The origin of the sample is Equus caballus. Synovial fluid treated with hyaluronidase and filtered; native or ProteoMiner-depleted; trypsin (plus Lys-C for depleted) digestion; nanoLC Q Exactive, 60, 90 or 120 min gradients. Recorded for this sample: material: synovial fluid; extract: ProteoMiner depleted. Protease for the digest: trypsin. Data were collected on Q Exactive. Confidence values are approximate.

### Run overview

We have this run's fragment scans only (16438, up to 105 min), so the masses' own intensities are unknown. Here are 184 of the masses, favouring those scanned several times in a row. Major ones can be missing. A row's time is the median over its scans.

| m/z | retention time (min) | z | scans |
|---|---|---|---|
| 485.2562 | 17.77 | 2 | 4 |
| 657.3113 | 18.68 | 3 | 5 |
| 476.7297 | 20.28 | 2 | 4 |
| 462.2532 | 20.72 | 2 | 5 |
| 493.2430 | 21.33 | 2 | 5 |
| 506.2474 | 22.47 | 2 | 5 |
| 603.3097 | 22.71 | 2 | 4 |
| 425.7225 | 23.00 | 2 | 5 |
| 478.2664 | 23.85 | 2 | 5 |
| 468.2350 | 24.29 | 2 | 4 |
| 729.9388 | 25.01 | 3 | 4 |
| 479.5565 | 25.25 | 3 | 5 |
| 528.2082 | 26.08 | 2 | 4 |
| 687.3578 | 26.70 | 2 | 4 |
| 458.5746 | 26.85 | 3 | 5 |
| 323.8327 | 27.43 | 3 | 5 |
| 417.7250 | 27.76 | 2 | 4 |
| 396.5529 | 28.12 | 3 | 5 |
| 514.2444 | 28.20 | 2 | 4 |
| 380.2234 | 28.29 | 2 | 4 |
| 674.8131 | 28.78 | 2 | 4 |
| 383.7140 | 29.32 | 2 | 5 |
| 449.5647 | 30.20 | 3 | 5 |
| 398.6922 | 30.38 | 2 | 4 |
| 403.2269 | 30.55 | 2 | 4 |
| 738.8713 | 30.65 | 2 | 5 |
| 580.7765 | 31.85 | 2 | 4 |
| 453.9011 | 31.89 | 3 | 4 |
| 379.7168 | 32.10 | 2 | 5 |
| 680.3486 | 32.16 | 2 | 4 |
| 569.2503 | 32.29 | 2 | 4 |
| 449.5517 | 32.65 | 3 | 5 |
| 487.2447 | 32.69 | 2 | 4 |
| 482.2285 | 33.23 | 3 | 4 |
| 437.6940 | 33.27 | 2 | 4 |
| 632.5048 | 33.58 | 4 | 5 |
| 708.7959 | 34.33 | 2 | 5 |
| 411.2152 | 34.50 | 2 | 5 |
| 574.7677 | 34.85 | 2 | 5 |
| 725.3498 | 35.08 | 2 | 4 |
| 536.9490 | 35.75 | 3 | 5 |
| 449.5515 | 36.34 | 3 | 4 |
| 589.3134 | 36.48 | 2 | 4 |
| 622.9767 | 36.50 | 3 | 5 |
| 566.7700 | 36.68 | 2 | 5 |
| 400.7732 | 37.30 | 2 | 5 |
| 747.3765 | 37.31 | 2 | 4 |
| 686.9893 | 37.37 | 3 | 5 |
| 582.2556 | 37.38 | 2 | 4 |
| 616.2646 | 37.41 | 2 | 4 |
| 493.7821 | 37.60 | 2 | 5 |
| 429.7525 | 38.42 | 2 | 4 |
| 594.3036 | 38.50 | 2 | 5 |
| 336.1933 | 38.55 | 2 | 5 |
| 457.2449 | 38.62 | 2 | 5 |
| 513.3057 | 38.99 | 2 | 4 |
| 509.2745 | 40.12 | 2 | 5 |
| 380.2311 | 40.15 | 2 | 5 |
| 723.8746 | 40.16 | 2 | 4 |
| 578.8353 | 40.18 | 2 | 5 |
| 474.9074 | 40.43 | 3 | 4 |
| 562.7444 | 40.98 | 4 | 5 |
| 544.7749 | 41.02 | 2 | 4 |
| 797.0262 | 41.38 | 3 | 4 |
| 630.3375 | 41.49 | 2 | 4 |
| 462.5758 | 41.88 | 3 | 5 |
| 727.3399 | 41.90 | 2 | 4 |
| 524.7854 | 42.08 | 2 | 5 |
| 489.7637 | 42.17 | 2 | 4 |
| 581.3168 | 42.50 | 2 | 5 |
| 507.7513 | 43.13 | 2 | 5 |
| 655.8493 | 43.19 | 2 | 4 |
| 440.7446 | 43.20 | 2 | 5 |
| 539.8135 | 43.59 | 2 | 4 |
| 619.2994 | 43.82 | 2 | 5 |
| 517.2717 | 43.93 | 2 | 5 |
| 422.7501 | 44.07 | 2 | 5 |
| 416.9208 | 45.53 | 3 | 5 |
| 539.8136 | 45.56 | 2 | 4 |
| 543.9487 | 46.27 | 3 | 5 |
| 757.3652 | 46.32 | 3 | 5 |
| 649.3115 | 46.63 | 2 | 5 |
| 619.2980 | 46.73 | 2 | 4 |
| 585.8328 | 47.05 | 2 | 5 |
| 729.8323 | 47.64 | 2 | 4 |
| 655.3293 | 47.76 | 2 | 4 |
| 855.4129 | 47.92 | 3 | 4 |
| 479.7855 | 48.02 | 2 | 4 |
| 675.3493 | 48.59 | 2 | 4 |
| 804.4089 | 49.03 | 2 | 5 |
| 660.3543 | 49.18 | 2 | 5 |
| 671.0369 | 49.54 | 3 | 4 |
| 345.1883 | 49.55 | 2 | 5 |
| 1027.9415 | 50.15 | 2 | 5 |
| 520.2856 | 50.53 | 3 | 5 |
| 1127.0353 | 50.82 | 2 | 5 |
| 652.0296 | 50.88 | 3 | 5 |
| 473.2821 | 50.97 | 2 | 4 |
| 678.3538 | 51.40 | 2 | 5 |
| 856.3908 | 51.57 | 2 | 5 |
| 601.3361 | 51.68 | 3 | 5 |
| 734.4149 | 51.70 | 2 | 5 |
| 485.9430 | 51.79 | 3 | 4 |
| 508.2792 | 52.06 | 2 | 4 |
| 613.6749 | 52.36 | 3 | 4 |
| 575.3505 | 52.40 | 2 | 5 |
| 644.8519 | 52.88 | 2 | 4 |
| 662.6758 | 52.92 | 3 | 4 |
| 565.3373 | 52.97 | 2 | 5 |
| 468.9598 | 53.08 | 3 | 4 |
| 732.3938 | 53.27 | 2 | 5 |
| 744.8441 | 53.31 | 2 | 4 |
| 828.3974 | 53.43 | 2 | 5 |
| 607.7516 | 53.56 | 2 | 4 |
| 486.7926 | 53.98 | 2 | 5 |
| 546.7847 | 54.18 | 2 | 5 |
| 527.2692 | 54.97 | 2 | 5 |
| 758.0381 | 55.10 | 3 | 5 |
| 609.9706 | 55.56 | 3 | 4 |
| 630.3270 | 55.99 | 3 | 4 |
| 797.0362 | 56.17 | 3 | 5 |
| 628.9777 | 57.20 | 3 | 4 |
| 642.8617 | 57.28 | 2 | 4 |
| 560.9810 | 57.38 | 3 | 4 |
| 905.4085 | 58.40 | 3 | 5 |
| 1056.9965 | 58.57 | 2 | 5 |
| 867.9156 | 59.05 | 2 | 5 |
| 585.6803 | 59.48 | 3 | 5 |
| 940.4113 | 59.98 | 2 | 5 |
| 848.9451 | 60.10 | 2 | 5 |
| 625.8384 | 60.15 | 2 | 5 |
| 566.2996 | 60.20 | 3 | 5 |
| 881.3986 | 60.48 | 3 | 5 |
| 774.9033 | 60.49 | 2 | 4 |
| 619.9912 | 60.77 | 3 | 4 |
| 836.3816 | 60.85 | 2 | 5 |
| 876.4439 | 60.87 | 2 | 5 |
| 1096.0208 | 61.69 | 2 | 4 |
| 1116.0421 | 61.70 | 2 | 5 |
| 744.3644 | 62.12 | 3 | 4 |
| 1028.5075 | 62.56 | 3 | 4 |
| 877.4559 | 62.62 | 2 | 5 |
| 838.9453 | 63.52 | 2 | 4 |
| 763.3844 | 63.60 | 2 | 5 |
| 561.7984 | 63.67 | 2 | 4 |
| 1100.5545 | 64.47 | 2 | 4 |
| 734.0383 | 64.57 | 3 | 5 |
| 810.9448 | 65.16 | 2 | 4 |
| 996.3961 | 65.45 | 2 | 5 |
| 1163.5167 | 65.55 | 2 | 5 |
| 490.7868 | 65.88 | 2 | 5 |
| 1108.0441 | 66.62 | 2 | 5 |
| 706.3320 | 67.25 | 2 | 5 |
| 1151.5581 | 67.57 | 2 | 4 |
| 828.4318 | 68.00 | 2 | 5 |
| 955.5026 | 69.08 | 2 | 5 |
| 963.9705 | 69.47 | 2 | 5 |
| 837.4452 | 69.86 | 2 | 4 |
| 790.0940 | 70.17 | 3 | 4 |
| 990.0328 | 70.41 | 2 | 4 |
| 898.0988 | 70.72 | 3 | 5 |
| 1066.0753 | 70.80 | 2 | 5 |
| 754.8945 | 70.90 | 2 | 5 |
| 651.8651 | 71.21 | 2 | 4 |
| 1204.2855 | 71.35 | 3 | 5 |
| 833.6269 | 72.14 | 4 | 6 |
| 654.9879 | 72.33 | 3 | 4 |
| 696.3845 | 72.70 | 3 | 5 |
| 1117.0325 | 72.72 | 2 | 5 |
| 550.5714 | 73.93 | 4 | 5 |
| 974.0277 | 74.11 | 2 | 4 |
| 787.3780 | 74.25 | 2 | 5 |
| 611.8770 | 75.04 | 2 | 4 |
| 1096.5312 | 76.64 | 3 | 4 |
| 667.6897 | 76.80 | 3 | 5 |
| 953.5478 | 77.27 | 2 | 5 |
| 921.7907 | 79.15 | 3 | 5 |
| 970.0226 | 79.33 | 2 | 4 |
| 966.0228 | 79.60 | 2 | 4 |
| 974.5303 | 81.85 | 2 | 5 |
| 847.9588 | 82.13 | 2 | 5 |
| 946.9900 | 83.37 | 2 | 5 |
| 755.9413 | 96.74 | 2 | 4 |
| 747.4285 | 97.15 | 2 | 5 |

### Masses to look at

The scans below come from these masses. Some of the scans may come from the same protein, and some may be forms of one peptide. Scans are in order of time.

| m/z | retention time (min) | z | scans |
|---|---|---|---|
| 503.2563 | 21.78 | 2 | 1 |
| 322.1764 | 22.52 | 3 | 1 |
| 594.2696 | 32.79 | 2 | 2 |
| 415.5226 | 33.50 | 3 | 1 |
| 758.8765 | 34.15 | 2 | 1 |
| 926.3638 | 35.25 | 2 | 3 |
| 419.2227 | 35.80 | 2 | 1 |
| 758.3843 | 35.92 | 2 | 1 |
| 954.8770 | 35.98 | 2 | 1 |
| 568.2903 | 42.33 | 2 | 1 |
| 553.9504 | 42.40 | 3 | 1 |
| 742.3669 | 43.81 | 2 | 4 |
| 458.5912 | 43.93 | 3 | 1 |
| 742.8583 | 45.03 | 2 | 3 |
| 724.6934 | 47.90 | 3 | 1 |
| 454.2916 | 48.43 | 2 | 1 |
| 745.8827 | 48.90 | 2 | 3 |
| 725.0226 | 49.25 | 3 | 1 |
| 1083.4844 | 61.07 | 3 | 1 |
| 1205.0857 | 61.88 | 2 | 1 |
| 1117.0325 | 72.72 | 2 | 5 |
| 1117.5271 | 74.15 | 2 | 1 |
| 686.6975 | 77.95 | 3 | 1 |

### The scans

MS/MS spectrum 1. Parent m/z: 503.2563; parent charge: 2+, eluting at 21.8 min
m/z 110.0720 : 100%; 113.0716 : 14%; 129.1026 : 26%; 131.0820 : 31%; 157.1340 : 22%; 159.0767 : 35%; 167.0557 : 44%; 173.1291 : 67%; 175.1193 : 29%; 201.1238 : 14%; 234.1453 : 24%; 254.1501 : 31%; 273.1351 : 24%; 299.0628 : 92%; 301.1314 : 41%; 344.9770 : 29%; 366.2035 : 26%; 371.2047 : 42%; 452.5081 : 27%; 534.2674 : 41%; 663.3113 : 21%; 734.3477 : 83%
Proposed peptide: KVDEDFPR, probability 95%
Ion assignments:
175.1193: y(1)
534.2674: y(4)
663.3113: y(5)
734.3477: b(6)

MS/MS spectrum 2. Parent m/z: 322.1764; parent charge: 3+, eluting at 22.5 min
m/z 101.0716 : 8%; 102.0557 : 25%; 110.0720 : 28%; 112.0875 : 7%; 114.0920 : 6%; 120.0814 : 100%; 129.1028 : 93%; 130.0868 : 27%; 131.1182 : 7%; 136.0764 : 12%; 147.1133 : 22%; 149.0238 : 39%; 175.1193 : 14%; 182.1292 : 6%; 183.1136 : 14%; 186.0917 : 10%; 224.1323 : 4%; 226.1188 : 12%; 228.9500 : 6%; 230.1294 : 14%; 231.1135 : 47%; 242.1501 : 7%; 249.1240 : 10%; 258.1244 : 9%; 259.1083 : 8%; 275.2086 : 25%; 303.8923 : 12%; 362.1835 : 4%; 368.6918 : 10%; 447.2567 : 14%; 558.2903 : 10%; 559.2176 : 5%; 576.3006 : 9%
Proposed peptide: IQFEGDKK, probability 99%
Ion assignments:
101.0716: imm. Q
102.0557: imm. E
120.0814: imm. F
129.1028: y(1)-H2O
130.0868: y(1)-NH3
147.1133: y(1)
224.1323: y(4)++
242.1501: b(2)
275.2086: y(2)
447.2567: y(4)
558.2903: y(5)-H2O
576.3006: y(5)

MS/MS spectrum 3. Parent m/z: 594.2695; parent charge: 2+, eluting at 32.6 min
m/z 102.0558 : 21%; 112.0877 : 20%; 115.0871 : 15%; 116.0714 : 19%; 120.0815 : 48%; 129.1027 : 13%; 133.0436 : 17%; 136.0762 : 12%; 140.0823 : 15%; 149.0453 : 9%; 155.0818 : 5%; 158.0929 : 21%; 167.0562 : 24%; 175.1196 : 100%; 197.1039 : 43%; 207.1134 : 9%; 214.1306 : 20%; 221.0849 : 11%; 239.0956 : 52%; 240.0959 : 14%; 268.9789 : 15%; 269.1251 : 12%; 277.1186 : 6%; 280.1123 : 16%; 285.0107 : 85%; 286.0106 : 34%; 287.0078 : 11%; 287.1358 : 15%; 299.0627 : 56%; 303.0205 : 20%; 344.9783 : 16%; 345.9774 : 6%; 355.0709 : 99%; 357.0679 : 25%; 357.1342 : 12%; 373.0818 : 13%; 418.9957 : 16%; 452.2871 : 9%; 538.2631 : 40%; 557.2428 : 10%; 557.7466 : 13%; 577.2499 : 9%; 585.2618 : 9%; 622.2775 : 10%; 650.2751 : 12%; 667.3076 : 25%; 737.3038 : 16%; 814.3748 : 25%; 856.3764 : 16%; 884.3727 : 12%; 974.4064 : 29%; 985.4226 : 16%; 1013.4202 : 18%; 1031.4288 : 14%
Proposed peptide: GRC(cam)FESFER, probability 99%
Ion assignments:
102.0558: imm. E
112.0877: imm. R-NH3
120.0815: imm. F
133.0436: imm. C(cam)
158.0929: y(1)-NH3
175.1196: y(1)
197.1039: b(2)-NH3
214.1306: b(2)
287.1358: y(2)-NH3
357.1342: b(3)-NH3
538.2631: y(4)
557.2428: y(8)-NH3++
557.7466: y(8)-NH3++ 13C
585.2618: precursor-H2O++
622.2775: a(5)
650.2751: b(5)
667.3076: y(5)
737.3038: b(6)
814.3748: y(6)
856.3764: a(7)
884.3727: b(7)
974.4064: y(7)
985.4226: a(8)
1013.4202: b(8)

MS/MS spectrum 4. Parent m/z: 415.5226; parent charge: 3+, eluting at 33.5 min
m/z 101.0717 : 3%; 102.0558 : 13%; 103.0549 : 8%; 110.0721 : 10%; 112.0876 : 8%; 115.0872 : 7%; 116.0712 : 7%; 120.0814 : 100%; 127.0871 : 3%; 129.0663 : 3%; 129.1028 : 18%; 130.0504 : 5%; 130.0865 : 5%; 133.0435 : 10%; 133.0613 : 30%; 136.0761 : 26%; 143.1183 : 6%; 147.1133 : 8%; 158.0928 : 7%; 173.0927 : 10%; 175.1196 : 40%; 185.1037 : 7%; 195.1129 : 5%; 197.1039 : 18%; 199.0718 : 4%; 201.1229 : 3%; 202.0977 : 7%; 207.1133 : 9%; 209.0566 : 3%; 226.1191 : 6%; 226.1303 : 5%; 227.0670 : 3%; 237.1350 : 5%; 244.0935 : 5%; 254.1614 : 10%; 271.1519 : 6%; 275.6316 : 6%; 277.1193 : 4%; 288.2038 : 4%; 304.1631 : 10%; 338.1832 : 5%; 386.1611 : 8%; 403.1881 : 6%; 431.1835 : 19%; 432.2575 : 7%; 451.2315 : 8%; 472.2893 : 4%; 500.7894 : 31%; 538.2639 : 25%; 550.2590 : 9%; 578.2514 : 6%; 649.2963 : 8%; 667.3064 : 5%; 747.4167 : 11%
Relative to scan 3, this peptide measures about 57.02 Da heavier. The peaks in common include that scan's y(1), y(4) and y(5). Shifted by that mass: scan 3's b(2) to 271.1519.
Proposed peptide: (cam)-GRC(cam)FESFER, probability 70%; alternatively something else, probability 30%
Ion assignments:
102.0558: imm. E
112.0876: imm. R-NH3
120.0814: imm. F
133.0435: imm. C(cam)
158.0928: y(1)-NH3
175.1196: y(1)
226.1191: y(3)++
271.1519: b(2)
277.1193: FE internal
304.1631: y(2)
403.1881: a(3)
431.1835: b(3)
451.2315: y(3)
538.2639: y(4)
550.2590: a(4)
578.2514: b(4)
649.2963: y(5)-H2O
667.3064: y(5)

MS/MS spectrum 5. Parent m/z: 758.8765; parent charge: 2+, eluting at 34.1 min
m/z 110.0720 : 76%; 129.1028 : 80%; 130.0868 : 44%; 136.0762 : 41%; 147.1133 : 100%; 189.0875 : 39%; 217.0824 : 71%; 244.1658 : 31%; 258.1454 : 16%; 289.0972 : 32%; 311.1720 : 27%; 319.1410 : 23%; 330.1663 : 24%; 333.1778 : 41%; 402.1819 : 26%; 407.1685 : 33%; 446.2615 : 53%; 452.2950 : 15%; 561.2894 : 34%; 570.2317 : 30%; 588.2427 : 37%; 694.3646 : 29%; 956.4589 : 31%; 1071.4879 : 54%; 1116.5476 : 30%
Proposed peptide: SEIAHRFN(deam)DLGEK, probability 98%
Ion assignments:
110.0720: imm. H
129.1028: y(1)-H2O
130.0868: y(1)-NH3
147.1133: y(1)
189.0875: a(2)
217.0824: b(2)
258.1454: y(2)-H2O
330.1663: b(3)
333.1778: y(3)
446.2615: y(4)
561.2894: y(5)
694.3646: b(6)
956.4589: b(8)
1071.4879: b(9)
1116.5476: y(9)

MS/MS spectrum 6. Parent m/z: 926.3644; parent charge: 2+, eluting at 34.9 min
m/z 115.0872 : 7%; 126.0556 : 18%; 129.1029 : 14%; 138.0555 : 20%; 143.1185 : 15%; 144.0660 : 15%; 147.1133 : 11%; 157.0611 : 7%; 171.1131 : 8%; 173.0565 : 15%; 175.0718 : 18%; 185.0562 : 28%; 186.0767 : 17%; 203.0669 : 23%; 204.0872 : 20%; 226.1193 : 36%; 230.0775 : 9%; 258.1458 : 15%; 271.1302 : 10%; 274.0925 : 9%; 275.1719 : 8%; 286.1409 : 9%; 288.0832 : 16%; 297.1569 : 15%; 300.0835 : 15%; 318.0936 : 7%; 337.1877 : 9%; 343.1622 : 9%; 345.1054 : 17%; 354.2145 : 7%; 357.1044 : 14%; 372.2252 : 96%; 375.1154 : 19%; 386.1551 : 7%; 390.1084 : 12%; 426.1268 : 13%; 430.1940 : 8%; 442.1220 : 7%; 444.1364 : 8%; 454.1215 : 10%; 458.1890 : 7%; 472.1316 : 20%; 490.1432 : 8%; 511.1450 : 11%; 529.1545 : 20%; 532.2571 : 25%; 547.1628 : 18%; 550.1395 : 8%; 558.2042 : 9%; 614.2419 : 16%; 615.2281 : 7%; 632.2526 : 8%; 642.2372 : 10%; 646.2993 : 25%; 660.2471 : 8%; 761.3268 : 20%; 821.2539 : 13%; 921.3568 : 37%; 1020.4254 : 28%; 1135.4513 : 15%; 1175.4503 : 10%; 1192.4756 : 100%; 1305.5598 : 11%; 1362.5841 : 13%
Proposed peptide: DSDGDGIGDVC(cam)DNC(cam)PQK, probability 99%
Ion assignments:
129.1029: y(1)-H2O
143.1185: GI-CO internal
147.1133: y(1)
171.1131: GI internal
173.0565: DG internal
175.0718: a(2)
185.0562: b(2)-H2O
203.0669: b(2)
226.1193: PQ internal
230.0775: DN internal
258.1458: y(2)-NH3
275.1719: y(2)
286.1409: DGI internal
288.0832: DGD internal
300.0835: b(3)-H2O
318.0936: b(3)
343.1622: GDGI internal
345.1054: DGDG internal
354.2145: y(3)-H2O
357.1044: b(4)-H2O
372.2252: y(3)
375.1154: b(4)
390.1084: C(cam)DN internal
472.1316: b(5)-H2O
490.1432: b(5)
529.1545: b(6)-H2O
532.2571: y(4)
547.1628: b(6)
550.1395: C(cam)DNC(cam) internal
632.2526: a(7)
642.2372: b(7)-H2O
646.2993: y(5)
660.2471: b(7)
761.3268: y(6)
921.3568: y(7)
1020.4254: y(8)
1135.4513: y(9)
1175.4503: y(10)-NH3
1192.4756: y(10)
1305.5598: y(11)
1362.5841: y(12)

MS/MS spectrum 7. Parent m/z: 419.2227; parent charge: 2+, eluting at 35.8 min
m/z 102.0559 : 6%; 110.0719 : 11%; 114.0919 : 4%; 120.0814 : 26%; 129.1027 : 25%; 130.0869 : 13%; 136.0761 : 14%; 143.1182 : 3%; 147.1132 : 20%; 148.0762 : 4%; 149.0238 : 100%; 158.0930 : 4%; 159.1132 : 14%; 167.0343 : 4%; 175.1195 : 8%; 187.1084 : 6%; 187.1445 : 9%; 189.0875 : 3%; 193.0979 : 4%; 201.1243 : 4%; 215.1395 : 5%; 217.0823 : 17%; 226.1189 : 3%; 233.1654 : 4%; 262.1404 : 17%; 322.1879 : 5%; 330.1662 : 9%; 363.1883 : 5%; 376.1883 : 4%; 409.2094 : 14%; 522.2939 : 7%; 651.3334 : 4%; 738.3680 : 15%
Proposed peptide: VSELFDK, probability 99%
Ion assignments:
102.0559: imm. E
120.0814: imm. F
129.1027: y(1)-H2O
130.0869: y(1)-NH3
147.1132: y(1)
159.1132: a(2)
187.1084: b(2)
262.1404: y(2)
330.1662: SEL internal
376.1883: LFD internal
409.2094: y(3)
522.2939: y(4)
651.3334: y(5)
738.3680: y(6)

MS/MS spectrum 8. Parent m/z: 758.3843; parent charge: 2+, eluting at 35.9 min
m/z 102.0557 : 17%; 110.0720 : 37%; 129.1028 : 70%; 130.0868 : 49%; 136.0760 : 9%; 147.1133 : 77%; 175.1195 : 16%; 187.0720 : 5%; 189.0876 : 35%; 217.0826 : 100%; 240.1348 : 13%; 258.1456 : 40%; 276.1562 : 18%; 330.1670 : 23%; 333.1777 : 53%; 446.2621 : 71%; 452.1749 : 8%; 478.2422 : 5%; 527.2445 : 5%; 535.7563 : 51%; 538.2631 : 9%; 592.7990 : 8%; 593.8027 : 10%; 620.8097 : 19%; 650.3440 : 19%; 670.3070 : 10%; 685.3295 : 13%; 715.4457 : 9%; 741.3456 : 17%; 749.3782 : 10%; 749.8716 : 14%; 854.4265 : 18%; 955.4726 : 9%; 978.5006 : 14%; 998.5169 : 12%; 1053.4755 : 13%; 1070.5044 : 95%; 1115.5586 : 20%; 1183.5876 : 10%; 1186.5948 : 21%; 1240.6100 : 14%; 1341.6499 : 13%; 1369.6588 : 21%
Against scan 5, the neutral mass is about 0.98 Da lighter. The peaks in common include scan 5's b(2), b(3), y(1), y(3) and y(4). Moved by the same mass: scan 5's b(8) to 955.4726, b(9) to 1070.5044, y(9) to 1115.5586.
Proposed peptide: SEIAHRFNDLGEK, probability 99%
Ion assignments:
102.0557: imm. E
110.0720: imm. H
129.1028: y(1)-H2O
130.0868: y(1)-NH3
147.1133: y(1)
187.0720: GE internal
189.0876: a(2)
217.0826: b(2)
258.1456: y(2)-H2O
276.1562: y(2)
330.1670: b(3)
333.1777: y(3)
446.2621: y(4)
478.2422: b(8)++
527.2445: b(9)-NH3++
535.7563: b(9)++
538.2631: b(5)
593.8027: y(10)++
620.8097: b(11)++
650.3440: y(11)++
685.3295: b(12)++
749.3782: precursor-H2O++
749.8716: precursor-NH3++
955.4726: b(8)
978.5006: y(8)
1053.4755: b(9)-NH3
1070.5044: b(9)
1115.5586: y(9)
1183.5876: b(10)
1186.5948: y(10)
1240.6100: b(11)
1341.6499: a(12)
1369.6588: b(12)

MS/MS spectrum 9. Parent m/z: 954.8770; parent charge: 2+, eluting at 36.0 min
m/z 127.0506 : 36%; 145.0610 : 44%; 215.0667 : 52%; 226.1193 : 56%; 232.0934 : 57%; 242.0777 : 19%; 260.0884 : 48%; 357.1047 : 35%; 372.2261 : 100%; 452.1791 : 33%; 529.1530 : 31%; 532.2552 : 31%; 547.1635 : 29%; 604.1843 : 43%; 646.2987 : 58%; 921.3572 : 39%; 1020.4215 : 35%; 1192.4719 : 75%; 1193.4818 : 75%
Against scan 6, this peptide measures about 57.03 Da heavier. Recurring here: scan 6's y(3), y(4), y(5), y(7), y(8) and y(10). Shifted by that mass: that scan's b(2) to 260.0884, b(5) to 547.1635, b(6) to 604.1843.
Proposed peptide: (cam)-DSDGDGIGDVC(cam)DNC(cam)PQK, probability 75%; alternatively something else, probability 25%
Ion assignments:
145.0610: a(1)
226.1193: PQ internal
232.0934: a(2)
242.0777: b(2)-H2O
260.0884: b(2)
357.1047: b(3)-H2O
372.2261: y(3)
529.1530: b(5)-H2O
532.2552: y(4)
547.1635: b(5)
604.1843: b(6)
646.2987: y(5)
921.3572: y(7)
1020.4215: y(8)
1192.4719: y(10)
1193.4818: y(10) 13C

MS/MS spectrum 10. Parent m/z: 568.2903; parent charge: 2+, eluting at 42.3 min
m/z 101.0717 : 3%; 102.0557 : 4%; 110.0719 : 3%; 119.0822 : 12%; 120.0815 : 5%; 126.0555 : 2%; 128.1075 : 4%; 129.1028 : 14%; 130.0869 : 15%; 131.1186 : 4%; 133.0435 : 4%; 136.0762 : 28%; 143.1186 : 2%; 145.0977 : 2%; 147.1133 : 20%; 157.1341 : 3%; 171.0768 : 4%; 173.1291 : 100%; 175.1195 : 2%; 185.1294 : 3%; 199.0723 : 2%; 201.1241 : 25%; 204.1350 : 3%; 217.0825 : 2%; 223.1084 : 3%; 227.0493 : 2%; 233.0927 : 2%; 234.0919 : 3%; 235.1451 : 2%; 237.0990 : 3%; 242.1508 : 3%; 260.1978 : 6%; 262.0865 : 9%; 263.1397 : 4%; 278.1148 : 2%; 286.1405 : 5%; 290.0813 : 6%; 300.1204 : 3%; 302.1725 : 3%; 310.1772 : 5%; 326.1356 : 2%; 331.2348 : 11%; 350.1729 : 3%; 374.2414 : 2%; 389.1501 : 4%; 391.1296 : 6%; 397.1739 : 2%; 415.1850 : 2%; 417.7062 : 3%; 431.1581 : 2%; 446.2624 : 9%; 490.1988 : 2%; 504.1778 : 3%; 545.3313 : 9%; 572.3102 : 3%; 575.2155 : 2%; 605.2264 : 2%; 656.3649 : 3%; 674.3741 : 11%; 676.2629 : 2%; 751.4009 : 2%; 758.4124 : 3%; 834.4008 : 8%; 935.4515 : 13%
Proposed peptide: SLTC(cam)EVDALK, probability 99%
Ion assignments:
102.0557: imm. E
129.1028: y(1)-H2O
130.0869: y(1)-NH3
133.0435: imm. C(cam)
147.1133: y(1)
157.1341: AL-CO internal
173.1291: a(2)
185.1294: AL internal
201.1241: b(2)
234.0919: TC(cam)-CO internal
260.1978: y(2)
262.0865: TC(cam) internal
286.1405: VDA internal
290.0813: C(cam)E internal
302.1725: b(3)
331.2348: y(3)
389.1501: C(cam)EV internal
391.1296: TC(cam)E internal
415.1850: EVDA internal
417.7062: y(7)++
446.2624: y(4)
490.1988: TC(cam)EV internal
504.1778: C(cam)EVD internal
545.3313: y(5)
656.3649: y(6)-H2O
674.3741: y(6)
834.4008: y(7)
935.4515: y(8)

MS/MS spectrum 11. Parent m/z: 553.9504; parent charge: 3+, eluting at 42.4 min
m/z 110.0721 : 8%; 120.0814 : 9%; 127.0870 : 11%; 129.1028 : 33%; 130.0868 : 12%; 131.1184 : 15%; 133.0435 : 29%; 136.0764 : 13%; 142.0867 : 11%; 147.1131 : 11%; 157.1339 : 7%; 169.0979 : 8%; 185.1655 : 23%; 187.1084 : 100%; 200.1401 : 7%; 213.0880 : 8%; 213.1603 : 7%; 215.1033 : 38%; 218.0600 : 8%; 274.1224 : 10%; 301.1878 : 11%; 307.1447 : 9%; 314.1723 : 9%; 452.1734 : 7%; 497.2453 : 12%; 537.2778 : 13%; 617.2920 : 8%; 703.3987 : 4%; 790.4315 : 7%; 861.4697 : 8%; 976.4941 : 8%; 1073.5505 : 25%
Proposed peptide: DVVIC(cam)PDASLEDAKK, probability 99%
Ion assignments:
129.1028: y(1)-H2O
130.0868: y(1)-NH3
133.0435: imm. C(cam)
147.1131: y(1)
185.1655: VI-CO internal
187.1084: a(2)
200.1401: AK internal
213.0880: PD internal
213.1603: VI internal
215.1033: b(2)
274.1224: IC(cam) internal
314.1723: b(3)
537.2778: y(10)++
617.2920: y(11)++
703.3987: y(6)
790.4315: y(7)
861.4697: y(8)
976.4941: y(9)
1073.5505: y(10)

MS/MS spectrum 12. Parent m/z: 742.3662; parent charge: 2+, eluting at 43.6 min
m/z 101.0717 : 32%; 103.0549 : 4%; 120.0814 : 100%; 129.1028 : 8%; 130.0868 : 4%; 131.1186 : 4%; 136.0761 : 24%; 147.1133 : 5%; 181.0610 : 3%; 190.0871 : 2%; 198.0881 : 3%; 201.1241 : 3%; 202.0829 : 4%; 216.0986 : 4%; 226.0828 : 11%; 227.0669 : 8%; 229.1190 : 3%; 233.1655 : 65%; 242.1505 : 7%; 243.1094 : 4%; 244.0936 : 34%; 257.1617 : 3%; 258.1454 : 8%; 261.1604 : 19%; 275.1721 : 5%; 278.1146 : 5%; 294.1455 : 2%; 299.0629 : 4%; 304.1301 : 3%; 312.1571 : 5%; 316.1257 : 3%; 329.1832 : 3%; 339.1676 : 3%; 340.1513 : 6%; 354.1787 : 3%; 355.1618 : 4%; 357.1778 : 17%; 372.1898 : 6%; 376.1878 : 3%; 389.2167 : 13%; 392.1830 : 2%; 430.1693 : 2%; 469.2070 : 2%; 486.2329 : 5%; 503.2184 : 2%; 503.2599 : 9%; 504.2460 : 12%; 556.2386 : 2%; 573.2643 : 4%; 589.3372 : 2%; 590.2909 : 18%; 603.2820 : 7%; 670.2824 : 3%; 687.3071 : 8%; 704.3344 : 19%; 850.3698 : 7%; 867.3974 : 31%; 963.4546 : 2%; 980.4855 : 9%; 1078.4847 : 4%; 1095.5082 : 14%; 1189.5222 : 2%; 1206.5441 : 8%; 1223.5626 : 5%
Proposed peptide: FLQDIYNSNNQK, probability 99%
Ion assignments:
101.0717: imm. Q
120.0814: imm. F
129.1028: y(1)-H2O
130.0868: y(1)-NH3
136.0761: imm. Y
147.1133: y(1)
201.1241: DI-CO internal
202.0829: NS internal
216.0986: QD-CO internal
229.1190: DI internal
233.1655: a(2)
242.1505: LQ internal
243.1094: NQ internal
244.0936: QD internal
257.1617: y(2)-H2O
258.1454: y(2)-NH3
261.1604: b(2)
275.1721: y(2)
278.1146: YN internal
316.1257: NSN internal
357.1778: LQD internal
372.1898: b(3)-NH3
389.2167: b(3)
392.1830: DIY internal
430.1693: NSNN internal
486.2329: b(4)-H2O
503.2599: y(4)
504.2460: b(4)
573.2643: y(5)-NH3
590.2909: y(5)
603.2820: y(10)-H2O++
687.3071: y(6)-NH3
704.3344: y(6)
850.3698: y(7)-NH3
867.3974: y(7)
963.4546: b(8)-H2O
980.4855: y(8)
1078.4847: b(9)-NH3
1095.5082: b(9)
1206.5441: y(10)-NH3
1223.5626: y(10)

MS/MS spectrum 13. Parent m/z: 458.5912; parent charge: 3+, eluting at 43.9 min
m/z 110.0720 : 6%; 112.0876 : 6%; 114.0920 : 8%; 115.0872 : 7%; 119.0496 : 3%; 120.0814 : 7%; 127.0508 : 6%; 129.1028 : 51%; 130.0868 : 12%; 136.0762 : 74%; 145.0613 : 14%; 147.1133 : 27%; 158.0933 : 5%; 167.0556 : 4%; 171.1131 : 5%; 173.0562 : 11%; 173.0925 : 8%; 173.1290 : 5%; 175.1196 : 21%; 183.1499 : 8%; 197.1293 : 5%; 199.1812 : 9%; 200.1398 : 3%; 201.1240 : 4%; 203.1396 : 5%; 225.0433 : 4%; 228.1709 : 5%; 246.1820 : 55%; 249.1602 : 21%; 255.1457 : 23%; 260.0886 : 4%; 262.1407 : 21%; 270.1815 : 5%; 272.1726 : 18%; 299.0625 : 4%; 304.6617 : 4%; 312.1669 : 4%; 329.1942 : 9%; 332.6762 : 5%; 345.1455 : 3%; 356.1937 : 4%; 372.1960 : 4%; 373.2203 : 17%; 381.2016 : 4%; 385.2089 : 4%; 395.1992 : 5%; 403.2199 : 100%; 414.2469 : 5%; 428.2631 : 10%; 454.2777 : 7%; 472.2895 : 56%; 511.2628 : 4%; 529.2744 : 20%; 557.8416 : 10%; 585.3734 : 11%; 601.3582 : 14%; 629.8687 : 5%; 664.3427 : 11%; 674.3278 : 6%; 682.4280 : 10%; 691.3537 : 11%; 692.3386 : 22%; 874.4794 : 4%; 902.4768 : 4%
Proposed peptide: KTGKGIPGSGNTTR, probability 90%
Ion assignments:
112.0876: imm. R-NH3
158.0933: y(1)-NH3
175.1196: y(1)
395.1992: y(8)++
454.2777: b(5)-H2O
472.2895: b(5)
585.3734: b(6)
674.3278: y(7)-H2O
682.4280: b(7)
692.3386: y(7)
902.4768: y(9)

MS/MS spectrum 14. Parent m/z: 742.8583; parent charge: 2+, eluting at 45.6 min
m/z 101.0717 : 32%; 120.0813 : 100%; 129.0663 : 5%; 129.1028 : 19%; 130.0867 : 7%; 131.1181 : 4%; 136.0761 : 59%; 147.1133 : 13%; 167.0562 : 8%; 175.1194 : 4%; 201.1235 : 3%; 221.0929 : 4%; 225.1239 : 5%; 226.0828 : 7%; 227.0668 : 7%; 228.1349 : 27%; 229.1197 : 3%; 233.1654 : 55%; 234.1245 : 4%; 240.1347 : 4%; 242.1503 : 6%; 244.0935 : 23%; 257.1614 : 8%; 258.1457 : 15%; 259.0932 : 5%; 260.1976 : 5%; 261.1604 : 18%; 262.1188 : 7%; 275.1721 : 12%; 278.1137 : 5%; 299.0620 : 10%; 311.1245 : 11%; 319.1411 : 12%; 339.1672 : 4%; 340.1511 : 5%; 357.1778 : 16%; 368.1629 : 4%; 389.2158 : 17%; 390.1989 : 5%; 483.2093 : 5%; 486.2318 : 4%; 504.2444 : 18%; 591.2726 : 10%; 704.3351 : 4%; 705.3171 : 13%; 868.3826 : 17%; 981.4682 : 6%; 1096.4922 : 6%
Compared with scan 12, the neutral mass is about 0.98 Da heavier. The peaks in common include scan 12's b(2), b(3), b(4), y(1) and y(2). Moved by the same mass: scan 12's y(5) to 591.2726, y(6) to 705.3171, y(7) to 868.3826.
Proposed peptide: FLQDIYNSNN(deam)QK, probability 95%
Ion assignments:
101.0717: imm. Q
120.0813: imm. F
129.1028: y(1)-H2O
130.0867: y(1)-NH3
136.0761: imm. Y
147.1133: y(1)
201.1235: DI-CO internal
229.1197: DI internal
233.1654: a(2)
242.1503: LQ internal
244.0935: QD internal
257.1614: y(2)-H2O
258.1457: y(2)-NH3
261.1604: b(2)
275.1721: y(2)
278.1137: YN internal
357.1778: LQD internal
389.2158: b(3)
390.1989: y(3)
486.2318: b(4)-H2O
504.2444: b(4)
591.2726: y(5)
705.3171: y(6)
868.3826: y(7)
981.4682: b(8)
1096.4922: y(9)

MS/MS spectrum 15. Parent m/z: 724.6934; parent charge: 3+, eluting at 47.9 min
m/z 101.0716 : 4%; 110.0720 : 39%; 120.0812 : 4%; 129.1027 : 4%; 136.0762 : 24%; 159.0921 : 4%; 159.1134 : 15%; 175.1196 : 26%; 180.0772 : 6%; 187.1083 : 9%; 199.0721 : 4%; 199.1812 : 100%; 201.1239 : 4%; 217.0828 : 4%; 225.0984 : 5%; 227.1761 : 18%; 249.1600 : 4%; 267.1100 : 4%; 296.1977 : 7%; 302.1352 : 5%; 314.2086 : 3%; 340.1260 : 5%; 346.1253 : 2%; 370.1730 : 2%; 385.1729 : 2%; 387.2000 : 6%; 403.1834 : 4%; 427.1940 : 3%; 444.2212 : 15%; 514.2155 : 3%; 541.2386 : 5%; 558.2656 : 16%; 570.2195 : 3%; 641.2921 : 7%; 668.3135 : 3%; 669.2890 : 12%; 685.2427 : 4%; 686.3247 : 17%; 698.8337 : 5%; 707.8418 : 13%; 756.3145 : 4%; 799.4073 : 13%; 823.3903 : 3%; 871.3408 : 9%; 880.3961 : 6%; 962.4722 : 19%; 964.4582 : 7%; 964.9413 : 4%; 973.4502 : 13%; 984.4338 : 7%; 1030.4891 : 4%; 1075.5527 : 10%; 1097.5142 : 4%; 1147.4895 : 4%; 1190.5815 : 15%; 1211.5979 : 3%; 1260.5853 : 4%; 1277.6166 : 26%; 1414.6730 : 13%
Proposed peptide: LISVDTEHSDIYLQNGPDR, probability 99%
Ion assignments:
101.0716: imm. Q
110.0720: imm. H
136.0762: imm. Y
159.1134: SV-CO internal
175.1196: y(1)
187.1083: SV internal
199.0721: DT-H2O internal
199.1812: a(2)
201.1239: IS internal
217.0828: DT internal
225.0984: HS internal
227.1761: b(2)
267.1100: EH internal
296.1977: b(3)-H2O
302.1352: SVD internal
314.2086: b(3)
340.1260: HSD internal
346.1253: DTE internal
370.1730: y(3)-NH3
387.2000: y(3)
403.1834: SVDT internal
427.1940: y(4)-NH3
444.2212: y(4)
541.2386: y(5)-NH3
558.2656: y(5)
668.3135: y(6)-H2O
686.3247: y(6)
698.8337: y(12)-H2O++
707.8418: y(12)++
799.4073: y(7)
880.3961: y(15)++
962.4722: y(8)
964.9413: y(17)-NH3++
973.4502: y(17)++
1075.5527: y(9)
1097.5142: b(10)
1190.5815: y(10)
1260.5853: y(11)-NH3
1277.6166: y(11)
1414.6730: y(12)

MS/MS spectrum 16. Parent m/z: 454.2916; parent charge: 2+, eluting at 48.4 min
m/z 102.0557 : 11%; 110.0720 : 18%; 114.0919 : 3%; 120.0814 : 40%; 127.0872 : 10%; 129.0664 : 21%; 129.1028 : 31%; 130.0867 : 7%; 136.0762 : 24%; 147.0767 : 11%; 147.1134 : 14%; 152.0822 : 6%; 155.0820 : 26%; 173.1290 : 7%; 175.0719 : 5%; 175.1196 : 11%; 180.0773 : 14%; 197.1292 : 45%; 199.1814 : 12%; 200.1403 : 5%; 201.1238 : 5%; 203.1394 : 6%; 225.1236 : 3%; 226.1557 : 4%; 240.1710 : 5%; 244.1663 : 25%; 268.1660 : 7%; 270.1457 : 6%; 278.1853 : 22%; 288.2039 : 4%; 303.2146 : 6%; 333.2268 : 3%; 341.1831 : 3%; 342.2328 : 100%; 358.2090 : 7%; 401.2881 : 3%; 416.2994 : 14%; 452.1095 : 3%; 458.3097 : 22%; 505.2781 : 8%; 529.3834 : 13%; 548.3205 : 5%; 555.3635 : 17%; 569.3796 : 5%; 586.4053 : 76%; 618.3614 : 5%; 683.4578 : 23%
Proposed peptide: (pyro)-QIPGLIRK, probability 99%
Ion assignments:
127.0872: PG-CO internal
129.1028: y(1)-H2O
130.0867: y(1)-NH3
147.1134: y(1)
155.0820: PG internal
197.1292: a(2)
225.1236: b(2)
268.1660: IPG internal
303.2146: y(2)
342.2328: y(6)++
416.2994: y(3)
529.3834: y(4)
569.3796: y(5)-NH3
586.4053: y(5)
683.4578: y(6)

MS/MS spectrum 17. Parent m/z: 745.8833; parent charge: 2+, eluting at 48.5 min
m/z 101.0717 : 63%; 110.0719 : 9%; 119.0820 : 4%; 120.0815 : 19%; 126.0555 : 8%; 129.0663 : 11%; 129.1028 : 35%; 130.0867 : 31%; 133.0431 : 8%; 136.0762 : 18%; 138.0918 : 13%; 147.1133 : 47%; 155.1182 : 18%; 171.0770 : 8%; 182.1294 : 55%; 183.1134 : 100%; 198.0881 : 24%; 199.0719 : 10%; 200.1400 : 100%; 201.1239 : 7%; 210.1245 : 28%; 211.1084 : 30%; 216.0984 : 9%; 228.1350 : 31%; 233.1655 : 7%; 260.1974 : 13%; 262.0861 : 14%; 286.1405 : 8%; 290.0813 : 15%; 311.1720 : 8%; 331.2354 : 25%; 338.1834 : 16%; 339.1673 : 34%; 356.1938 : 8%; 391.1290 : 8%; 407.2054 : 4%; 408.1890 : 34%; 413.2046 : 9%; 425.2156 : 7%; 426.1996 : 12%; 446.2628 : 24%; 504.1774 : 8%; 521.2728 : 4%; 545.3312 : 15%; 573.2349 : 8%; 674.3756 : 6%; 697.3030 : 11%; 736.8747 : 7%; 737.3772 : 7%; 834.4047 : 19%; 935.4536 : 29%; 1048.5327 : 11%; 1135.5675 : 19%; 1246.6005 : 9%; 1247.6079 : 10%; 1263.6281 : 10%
Against scan 10, this peptide measures about 355.19 Da heavier. Recurring here: that scan's y(1), y(2), y(3), y(4), y(5), y(6), y(7) and y(8).
Proposed peptide: QVQSLTC(cam)EVDALK, probability 99%
Ion assignments:
101.0717: a(1)
129.1028: y(1)-H2O
130.0867: y(1)-NH3
133.0431: imm. C(cam)
147.1133: y(1)
183.1134: SL-H2O internal
198.0881: QS-H2O internal
200.1400: a(2)
201.1239: SL internal
210.1245: b(2)-H2O
211.1084: b(2)-NH3
216.0984: QS internal
228.1350: b(2)
260.1974: y(2)
262.0861: TC(cam) internal
286.1405: VDA internal
290.0813: C(cam)E internal
331.2354: y(3)
338.1834: b(3)-H2O
339.1673: b(3)-NH3
356.1938: b(3)
391.1290: TC(cam)E internal
425.2156: b(4)-H2O
426.1996: b(4)-NH3
446.2628: y(4)
504.1774: C(cam)EVD internal
545.3312: y(5)
674.3756: y(6)
736.8747: precursor-H2O++
737.3772: precursor-H2O++ 13C
834.4047: y(7)
935.4536: y(8)
1048.5327: y(9)
1135.5675: y(10)
1246.6005: y(11)-NH3
1247.6079: y(11)-NH3 13C
1263.6281: y(11)

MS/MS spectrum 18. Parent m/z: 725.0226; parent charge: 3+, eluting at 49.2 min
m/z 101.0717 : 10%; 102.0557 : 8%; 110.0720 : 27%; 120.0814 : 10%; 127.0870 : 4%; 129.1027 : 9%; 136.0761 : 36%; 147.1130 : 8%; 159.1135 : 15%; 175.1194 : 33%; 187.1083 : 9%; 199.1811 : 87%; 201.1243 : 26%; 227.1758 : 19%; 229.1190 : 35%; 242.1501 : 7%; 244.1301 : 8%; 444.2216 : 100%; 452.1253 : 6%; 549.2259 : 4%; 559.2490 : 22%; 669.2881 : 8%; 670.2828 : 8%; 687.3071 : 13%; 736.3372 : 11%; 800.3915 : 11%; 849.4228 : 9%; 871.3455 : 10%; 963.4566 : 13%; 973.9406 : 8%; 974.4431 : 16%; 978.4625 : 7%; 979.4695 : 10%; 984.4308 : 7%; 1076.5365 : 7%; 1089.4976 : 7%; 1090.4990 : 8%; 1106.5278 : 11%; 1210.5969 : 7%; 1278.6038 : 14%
Relative to scan 15, the neutral mass is about 0.99 Da heavier. The peaks in common include scan 15's b(2), y(1) and y(4). Moved by the same mass: scan 15's y(5) to 559.2490, y(6) to 687.3071, y(7) to 800.3915, y(8) to 963.4566, y(9) to 1076.5365.
Proposed peptide: LISVDTEHSDIYLQN(deam)GPDR, probability 99%
Ion assignments:
101.0717: imm. Q
102.0557: imm. E
110.0720: imm. H
136.0761: imm. Y
159.1135: SV-CO internal
175.1194: y(1)
187.1083: SV internal
199.1811: a(2)
201.1243: IS internal
227.1758: b(2)
229.1190: DI internal
242.1501: LQ internal
444.2216: y(4)
559.2490: y(5)
670.2828: y(6)-NH3
687.3071: y(6)
800.3915: y(7)
963.4566: y(8)
973.9406: y(17)++
974.4431: y(17)++ 13C
1076.5365: y(9)
1210.5969: b(11)
1278.6038: y(11)

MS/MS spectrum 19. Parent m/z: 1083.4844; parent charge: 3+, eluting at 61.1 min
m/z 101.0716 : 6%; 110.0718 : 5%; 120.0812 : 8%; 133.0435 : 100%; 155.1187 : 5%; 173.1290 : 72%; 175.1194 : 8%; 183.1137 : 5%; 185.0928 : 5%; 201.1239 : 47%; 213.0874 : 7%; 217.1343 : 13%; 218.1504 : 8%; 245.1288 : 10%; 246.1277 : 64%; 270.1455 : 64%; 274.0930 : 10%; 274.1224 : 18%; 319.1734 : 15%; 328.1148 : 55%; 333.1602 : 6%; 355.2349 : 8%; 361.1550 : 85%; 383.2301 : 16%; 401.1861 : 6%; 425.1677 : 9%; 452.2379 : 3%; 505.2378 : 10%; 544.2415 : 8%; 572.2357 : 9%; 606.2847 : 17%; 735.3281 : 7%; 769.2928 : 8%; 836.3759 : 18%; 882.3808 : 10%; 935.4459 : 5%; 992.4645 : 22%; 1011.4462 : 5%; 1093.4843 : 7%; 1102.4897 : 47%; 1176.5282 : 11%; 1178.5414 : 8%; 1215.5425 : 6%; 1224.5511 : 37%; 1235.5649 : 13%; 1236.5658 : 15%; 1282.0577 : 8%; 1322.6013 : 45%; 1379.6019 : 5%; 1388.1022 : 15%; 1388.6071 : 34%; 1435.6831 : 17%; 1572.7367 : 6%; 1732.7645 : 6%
Proposed peptide: TVC(cam)LPDDPFPSGTEC(cam)HISGWGVTETGEGSR, probability 99%
Ion assignments:
110.0718: imm. H
120.0812: imm. F
133.0435: imm. C(cam)
173.1290: a(2)
175.1194: y(1)
183.1137: b(2)-H2O
185.0928: PS internal
201.1239: b(2)
213.0874: PD internal
217.1343: PF-CO internal
245.1288: PF internal
246.1277: C(cam)L-CO internal
274.1224: C(cam)L internal
319.1734: y(3)
328.1148: PDD internal
333.1602: a(3)
361.1550: b(3)
425.1677: PDDP internal
505.2378: y(5)
572.2357: PDDPF internal
606.2847: y(6)
735.3281: y(7)
836.3759: y(8)
935.4459: y(9)
992.4645: y(10)
1093.4843: y(21)-H2O++
1102.4897: y(21)++
1178.5414: y(11)
1215.5425: y(23)-H2O++
1224.5511: y(23)++
1235.5649: y(12)
1236.5658: y(12) 13C
1282.0577: y(24)++
1322.6013: y(13)
1379.6019: y(26)-NH3++
1388.1022: y(26)++
1388.6071: y(26)++ 13C
1435.6831: y(14)
1572.7367: y(15)
1732.7645: y(16)

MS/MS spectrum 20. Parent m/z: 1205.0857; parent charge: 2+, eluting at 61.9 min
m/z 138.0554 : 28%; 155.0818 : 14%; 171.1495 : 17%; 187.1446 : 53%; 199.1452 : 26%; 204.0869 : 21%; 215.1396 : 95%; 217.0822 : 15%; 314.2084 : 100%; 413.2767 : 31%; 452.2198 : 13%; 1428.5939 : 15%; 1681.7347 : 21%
Proposed peptide: TIVVVDTPGVFDTEVQDADTC(cam)K, probability 60%; alternatively something else, probability 40%
Ion assignments:
155.0818: PG internal
171.1495: VV-CO internal
187.1446: a(2)
199.1452: VV internal
215.1396: b(2)
217.0822: DT internal
314.2084: b(3)
413.2767: b(4)
1428.5939: y(12)
1681.7347: y(15)

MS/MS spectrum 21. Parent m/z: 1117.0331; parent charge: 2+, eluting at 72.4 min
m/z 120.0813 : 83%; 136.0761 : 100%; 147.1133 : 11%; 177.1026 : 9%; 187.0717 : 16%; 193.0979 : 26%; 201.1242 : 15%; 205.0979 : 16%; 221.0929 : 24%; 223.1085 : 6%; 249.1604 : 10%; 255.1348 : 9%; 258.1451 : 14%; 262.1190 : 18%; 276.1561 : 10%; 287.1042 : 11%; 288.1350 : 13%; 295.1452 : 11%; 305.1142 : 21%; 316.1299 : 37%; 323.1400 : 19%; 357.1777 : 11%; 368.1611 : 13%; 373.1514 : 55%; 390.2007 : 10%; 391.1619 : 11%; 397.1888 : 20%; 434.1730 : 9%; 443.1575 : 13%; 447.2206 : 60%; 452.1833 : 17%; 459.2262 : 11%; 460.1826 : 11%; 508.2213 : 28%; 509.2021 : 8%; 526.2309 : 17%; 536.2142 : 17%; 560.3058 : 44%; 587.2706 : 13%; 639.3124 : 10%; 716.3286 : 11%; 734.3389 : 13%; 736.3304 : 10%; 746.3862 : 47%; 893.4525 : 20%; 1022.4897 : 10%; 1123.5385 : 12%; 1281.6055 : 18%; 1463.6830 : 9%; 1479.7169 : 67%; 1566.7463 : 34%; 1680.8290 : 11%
Proposed peptide: EGFGYLSPTGTTEFWLGNEK, probability 99%
Ion assignments:
120.0813: imm. F
136.0761: imm. Y
147.1133: y(1)
177.1026: GF-CO internal
187.0717: b(2)
193.0979: GY-CO internal
201.1242: LS internal
205.0979: GF internal
221.0929: GY internal
258.1451: y(2)-H2O
262.1190: GFG internal
276.1561: y(2)
316.1299: b(3)-H2O
357.1777: PTGT internal
368.1611: FGY internal
373.1514: b(4)-H2O
390.2007: y(3)
391.1619: b(4)
447.2206: y(4)
536.2142: b(5)-H2O
560.3058: y(5)
587.2706: PTGTTE internal
736.3304: b(7)-H2O
746.3862: y(6)
893.4525: y(7)
1022.4897: y(8)
1123.5385: y(9)
1281.6055: y(11)
1479.7169: y(13)
1566.7463: y(14)

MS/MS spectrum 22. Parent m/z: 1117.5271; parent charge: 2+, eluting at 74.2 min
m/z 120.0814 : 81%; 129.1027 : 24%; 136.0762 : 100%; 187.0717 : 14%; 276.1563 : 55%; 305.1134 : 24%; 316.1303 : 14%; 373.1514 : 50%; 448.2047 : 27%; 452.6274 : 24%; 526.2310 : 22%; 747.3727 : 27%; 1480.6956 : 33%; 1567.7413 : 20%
Against scan 21, this peptide measures about 0.99 Da heavier. Recurring here: that scan's b(2) and y(2). Moved by the same mass: that scan's y(4) to 448.2047, y(6) to 747.3727, y(13) to 1480.6956, y(14) to 1567.7413.
Proposed peptide: EGFGYLSPTGTTEFWLGN(deam)EK, probability 90%
Ion assignments:
120.0814: imm. F
129.1027: y(1)-H2O
136.0762: imm. Y
187.0717: b(2)
276.1563: y(2)
316.1303: b(3)-H2O
373.1514: b(4)-H2O
448.2047: y(4)
747.3727: y(6)
1480.6956: y(13)
1567.7413: y(14)

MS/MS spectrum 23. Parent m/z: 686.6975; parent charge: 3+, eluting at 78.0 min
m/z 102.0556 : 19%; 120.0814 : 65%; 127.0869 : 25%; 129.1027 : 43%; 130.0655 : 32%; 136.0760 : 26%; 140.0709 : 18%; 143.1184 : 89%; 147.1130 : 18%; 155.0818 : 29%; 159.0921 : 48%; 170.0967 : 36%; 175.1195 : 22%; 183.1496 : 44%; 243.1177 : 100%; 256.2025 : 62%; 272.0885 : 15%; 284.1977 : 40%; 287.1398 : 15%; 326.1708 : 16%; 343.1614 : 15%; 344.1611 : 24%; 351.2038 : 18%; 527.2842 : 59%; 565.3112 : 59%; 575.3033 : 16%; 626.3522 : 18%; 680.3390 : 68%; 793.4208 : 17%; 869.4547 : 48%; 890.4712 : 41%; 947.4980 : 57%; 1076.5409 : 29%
Proposed peptide: (cam)-LIQDVWGIEGPIDAAFTR, probability 70%; alternatively something else, probability 30%
Ion assignments:
102.0556: imm. E
120.0814: imm. F
127.0869: GP-CO internal
143.1184: a(1)
155.0818: GP internal
159.0921: imm. W
175.1195: y(1)
256.2025: a(2)
284.1977: b(2)
326.1708: PID internal
343.1614: QDV internal
527.2842: b(4)
565.3112: y(5)
626.3522: b(5)
680.3390: y(6)
793.4208: y(7)
869.4547: b(7)
890.4712: y(8)
947.4980: y(9)
1076.5409: y(10)

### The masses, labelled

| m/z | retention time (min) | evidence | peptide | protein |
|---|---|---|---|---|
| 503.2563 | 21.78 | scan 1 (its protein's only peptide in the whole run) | KVDEDFPR | ZCCHC7 (rests on one peptide) |
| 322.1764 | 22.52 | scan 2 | IQFEGDKK | PGD |
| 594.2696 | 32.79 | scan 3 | GRC(cam)FESFER | SMB domain-containing protein (F6VTD3) |
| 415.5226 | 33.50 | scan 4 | (cam)-GRC(cam)FESFER (uncertain) | SMB domain-containing protein (F6VTD3), if the peptide is right |
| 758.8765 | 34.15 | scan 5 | SEIAHRFN(deam)DLGEK | ALB |
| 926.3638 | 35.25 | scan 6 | DSDGDGIGDVC(cam)DNC(cam)PQK | COMP |
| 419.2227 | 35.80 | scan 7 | VSELFDK | SNX6 |
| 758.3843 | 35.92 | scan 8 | SEIAHRFNDLGEK | ALB |
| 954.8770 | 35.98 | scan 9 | (cam)-DSDGDGIGDVC(cam)DNC(cam)PQK (uncertain) | COMP, if the peptide is right |
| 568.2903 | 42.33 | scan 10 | SLTC(cam)EVDALK | VIM |
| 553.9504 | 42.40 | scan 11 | DVVIC(cam)PDASLEDAKK | PARK7 |
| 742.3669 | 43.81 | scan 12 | FLQDIYNSNNQK | FGG |
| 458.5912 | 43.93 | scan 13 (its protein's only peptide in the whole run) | KTGKGIPGSGNTTR | THEMIS2 (rests on one peptide) |
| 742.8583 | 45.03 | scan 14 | FLQDIYNSNN(deam)QK | FGG |
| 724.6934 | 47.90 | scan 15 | LISVDTEHSDIYLQNGPDR | Ceruloplasmin (F6PQ46) |
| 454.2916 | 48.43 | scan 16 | (pyro)-QIPGLIRK | ECM1 |
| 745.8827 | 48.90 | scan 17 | QVQSLTC(cam)EVDALK | VIM |
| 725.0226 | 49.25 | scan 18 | LISVDTEHSDIYLQN(deam)GPDR | Ceruloplasmin (F6PQ46) |
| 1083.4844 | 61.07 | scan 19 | TVC(cam)LPDDPFPSGTEC(cam)HISGWGVTETGEGSR | HABP2 |
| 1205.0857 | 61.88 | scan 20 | TIVVVDTPGVFDTEVQDADTC(cam)K (uncertain) | AIG1-type G domain-containing protein (F7BTI3), if the peptide is right |
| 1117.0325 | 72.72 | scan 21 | EGFGYLSPTGTTEFWLGNEK | FGG |
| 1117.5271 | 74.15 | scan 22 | EGFGYLSPTGTTEFWLGN(deam)EK | FGG |
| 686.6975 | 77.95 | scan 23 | (cam)-LIQDVWGIEGPIDAAFTR (uncertain) | VTN, if the peptide is right |

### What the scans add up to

- Scans 10 and 17: 2 peptides of Vimentin (VIM, F7B5C4). These scans cover residues 322-334 of its 471 residues.
- Scans 12, 14, 21 and 22: 2 peptides of Fibrinogen gamma chain (FGG, F6W2Y1). These scans cover residues 135-146 and 246-265 of its 444 residues.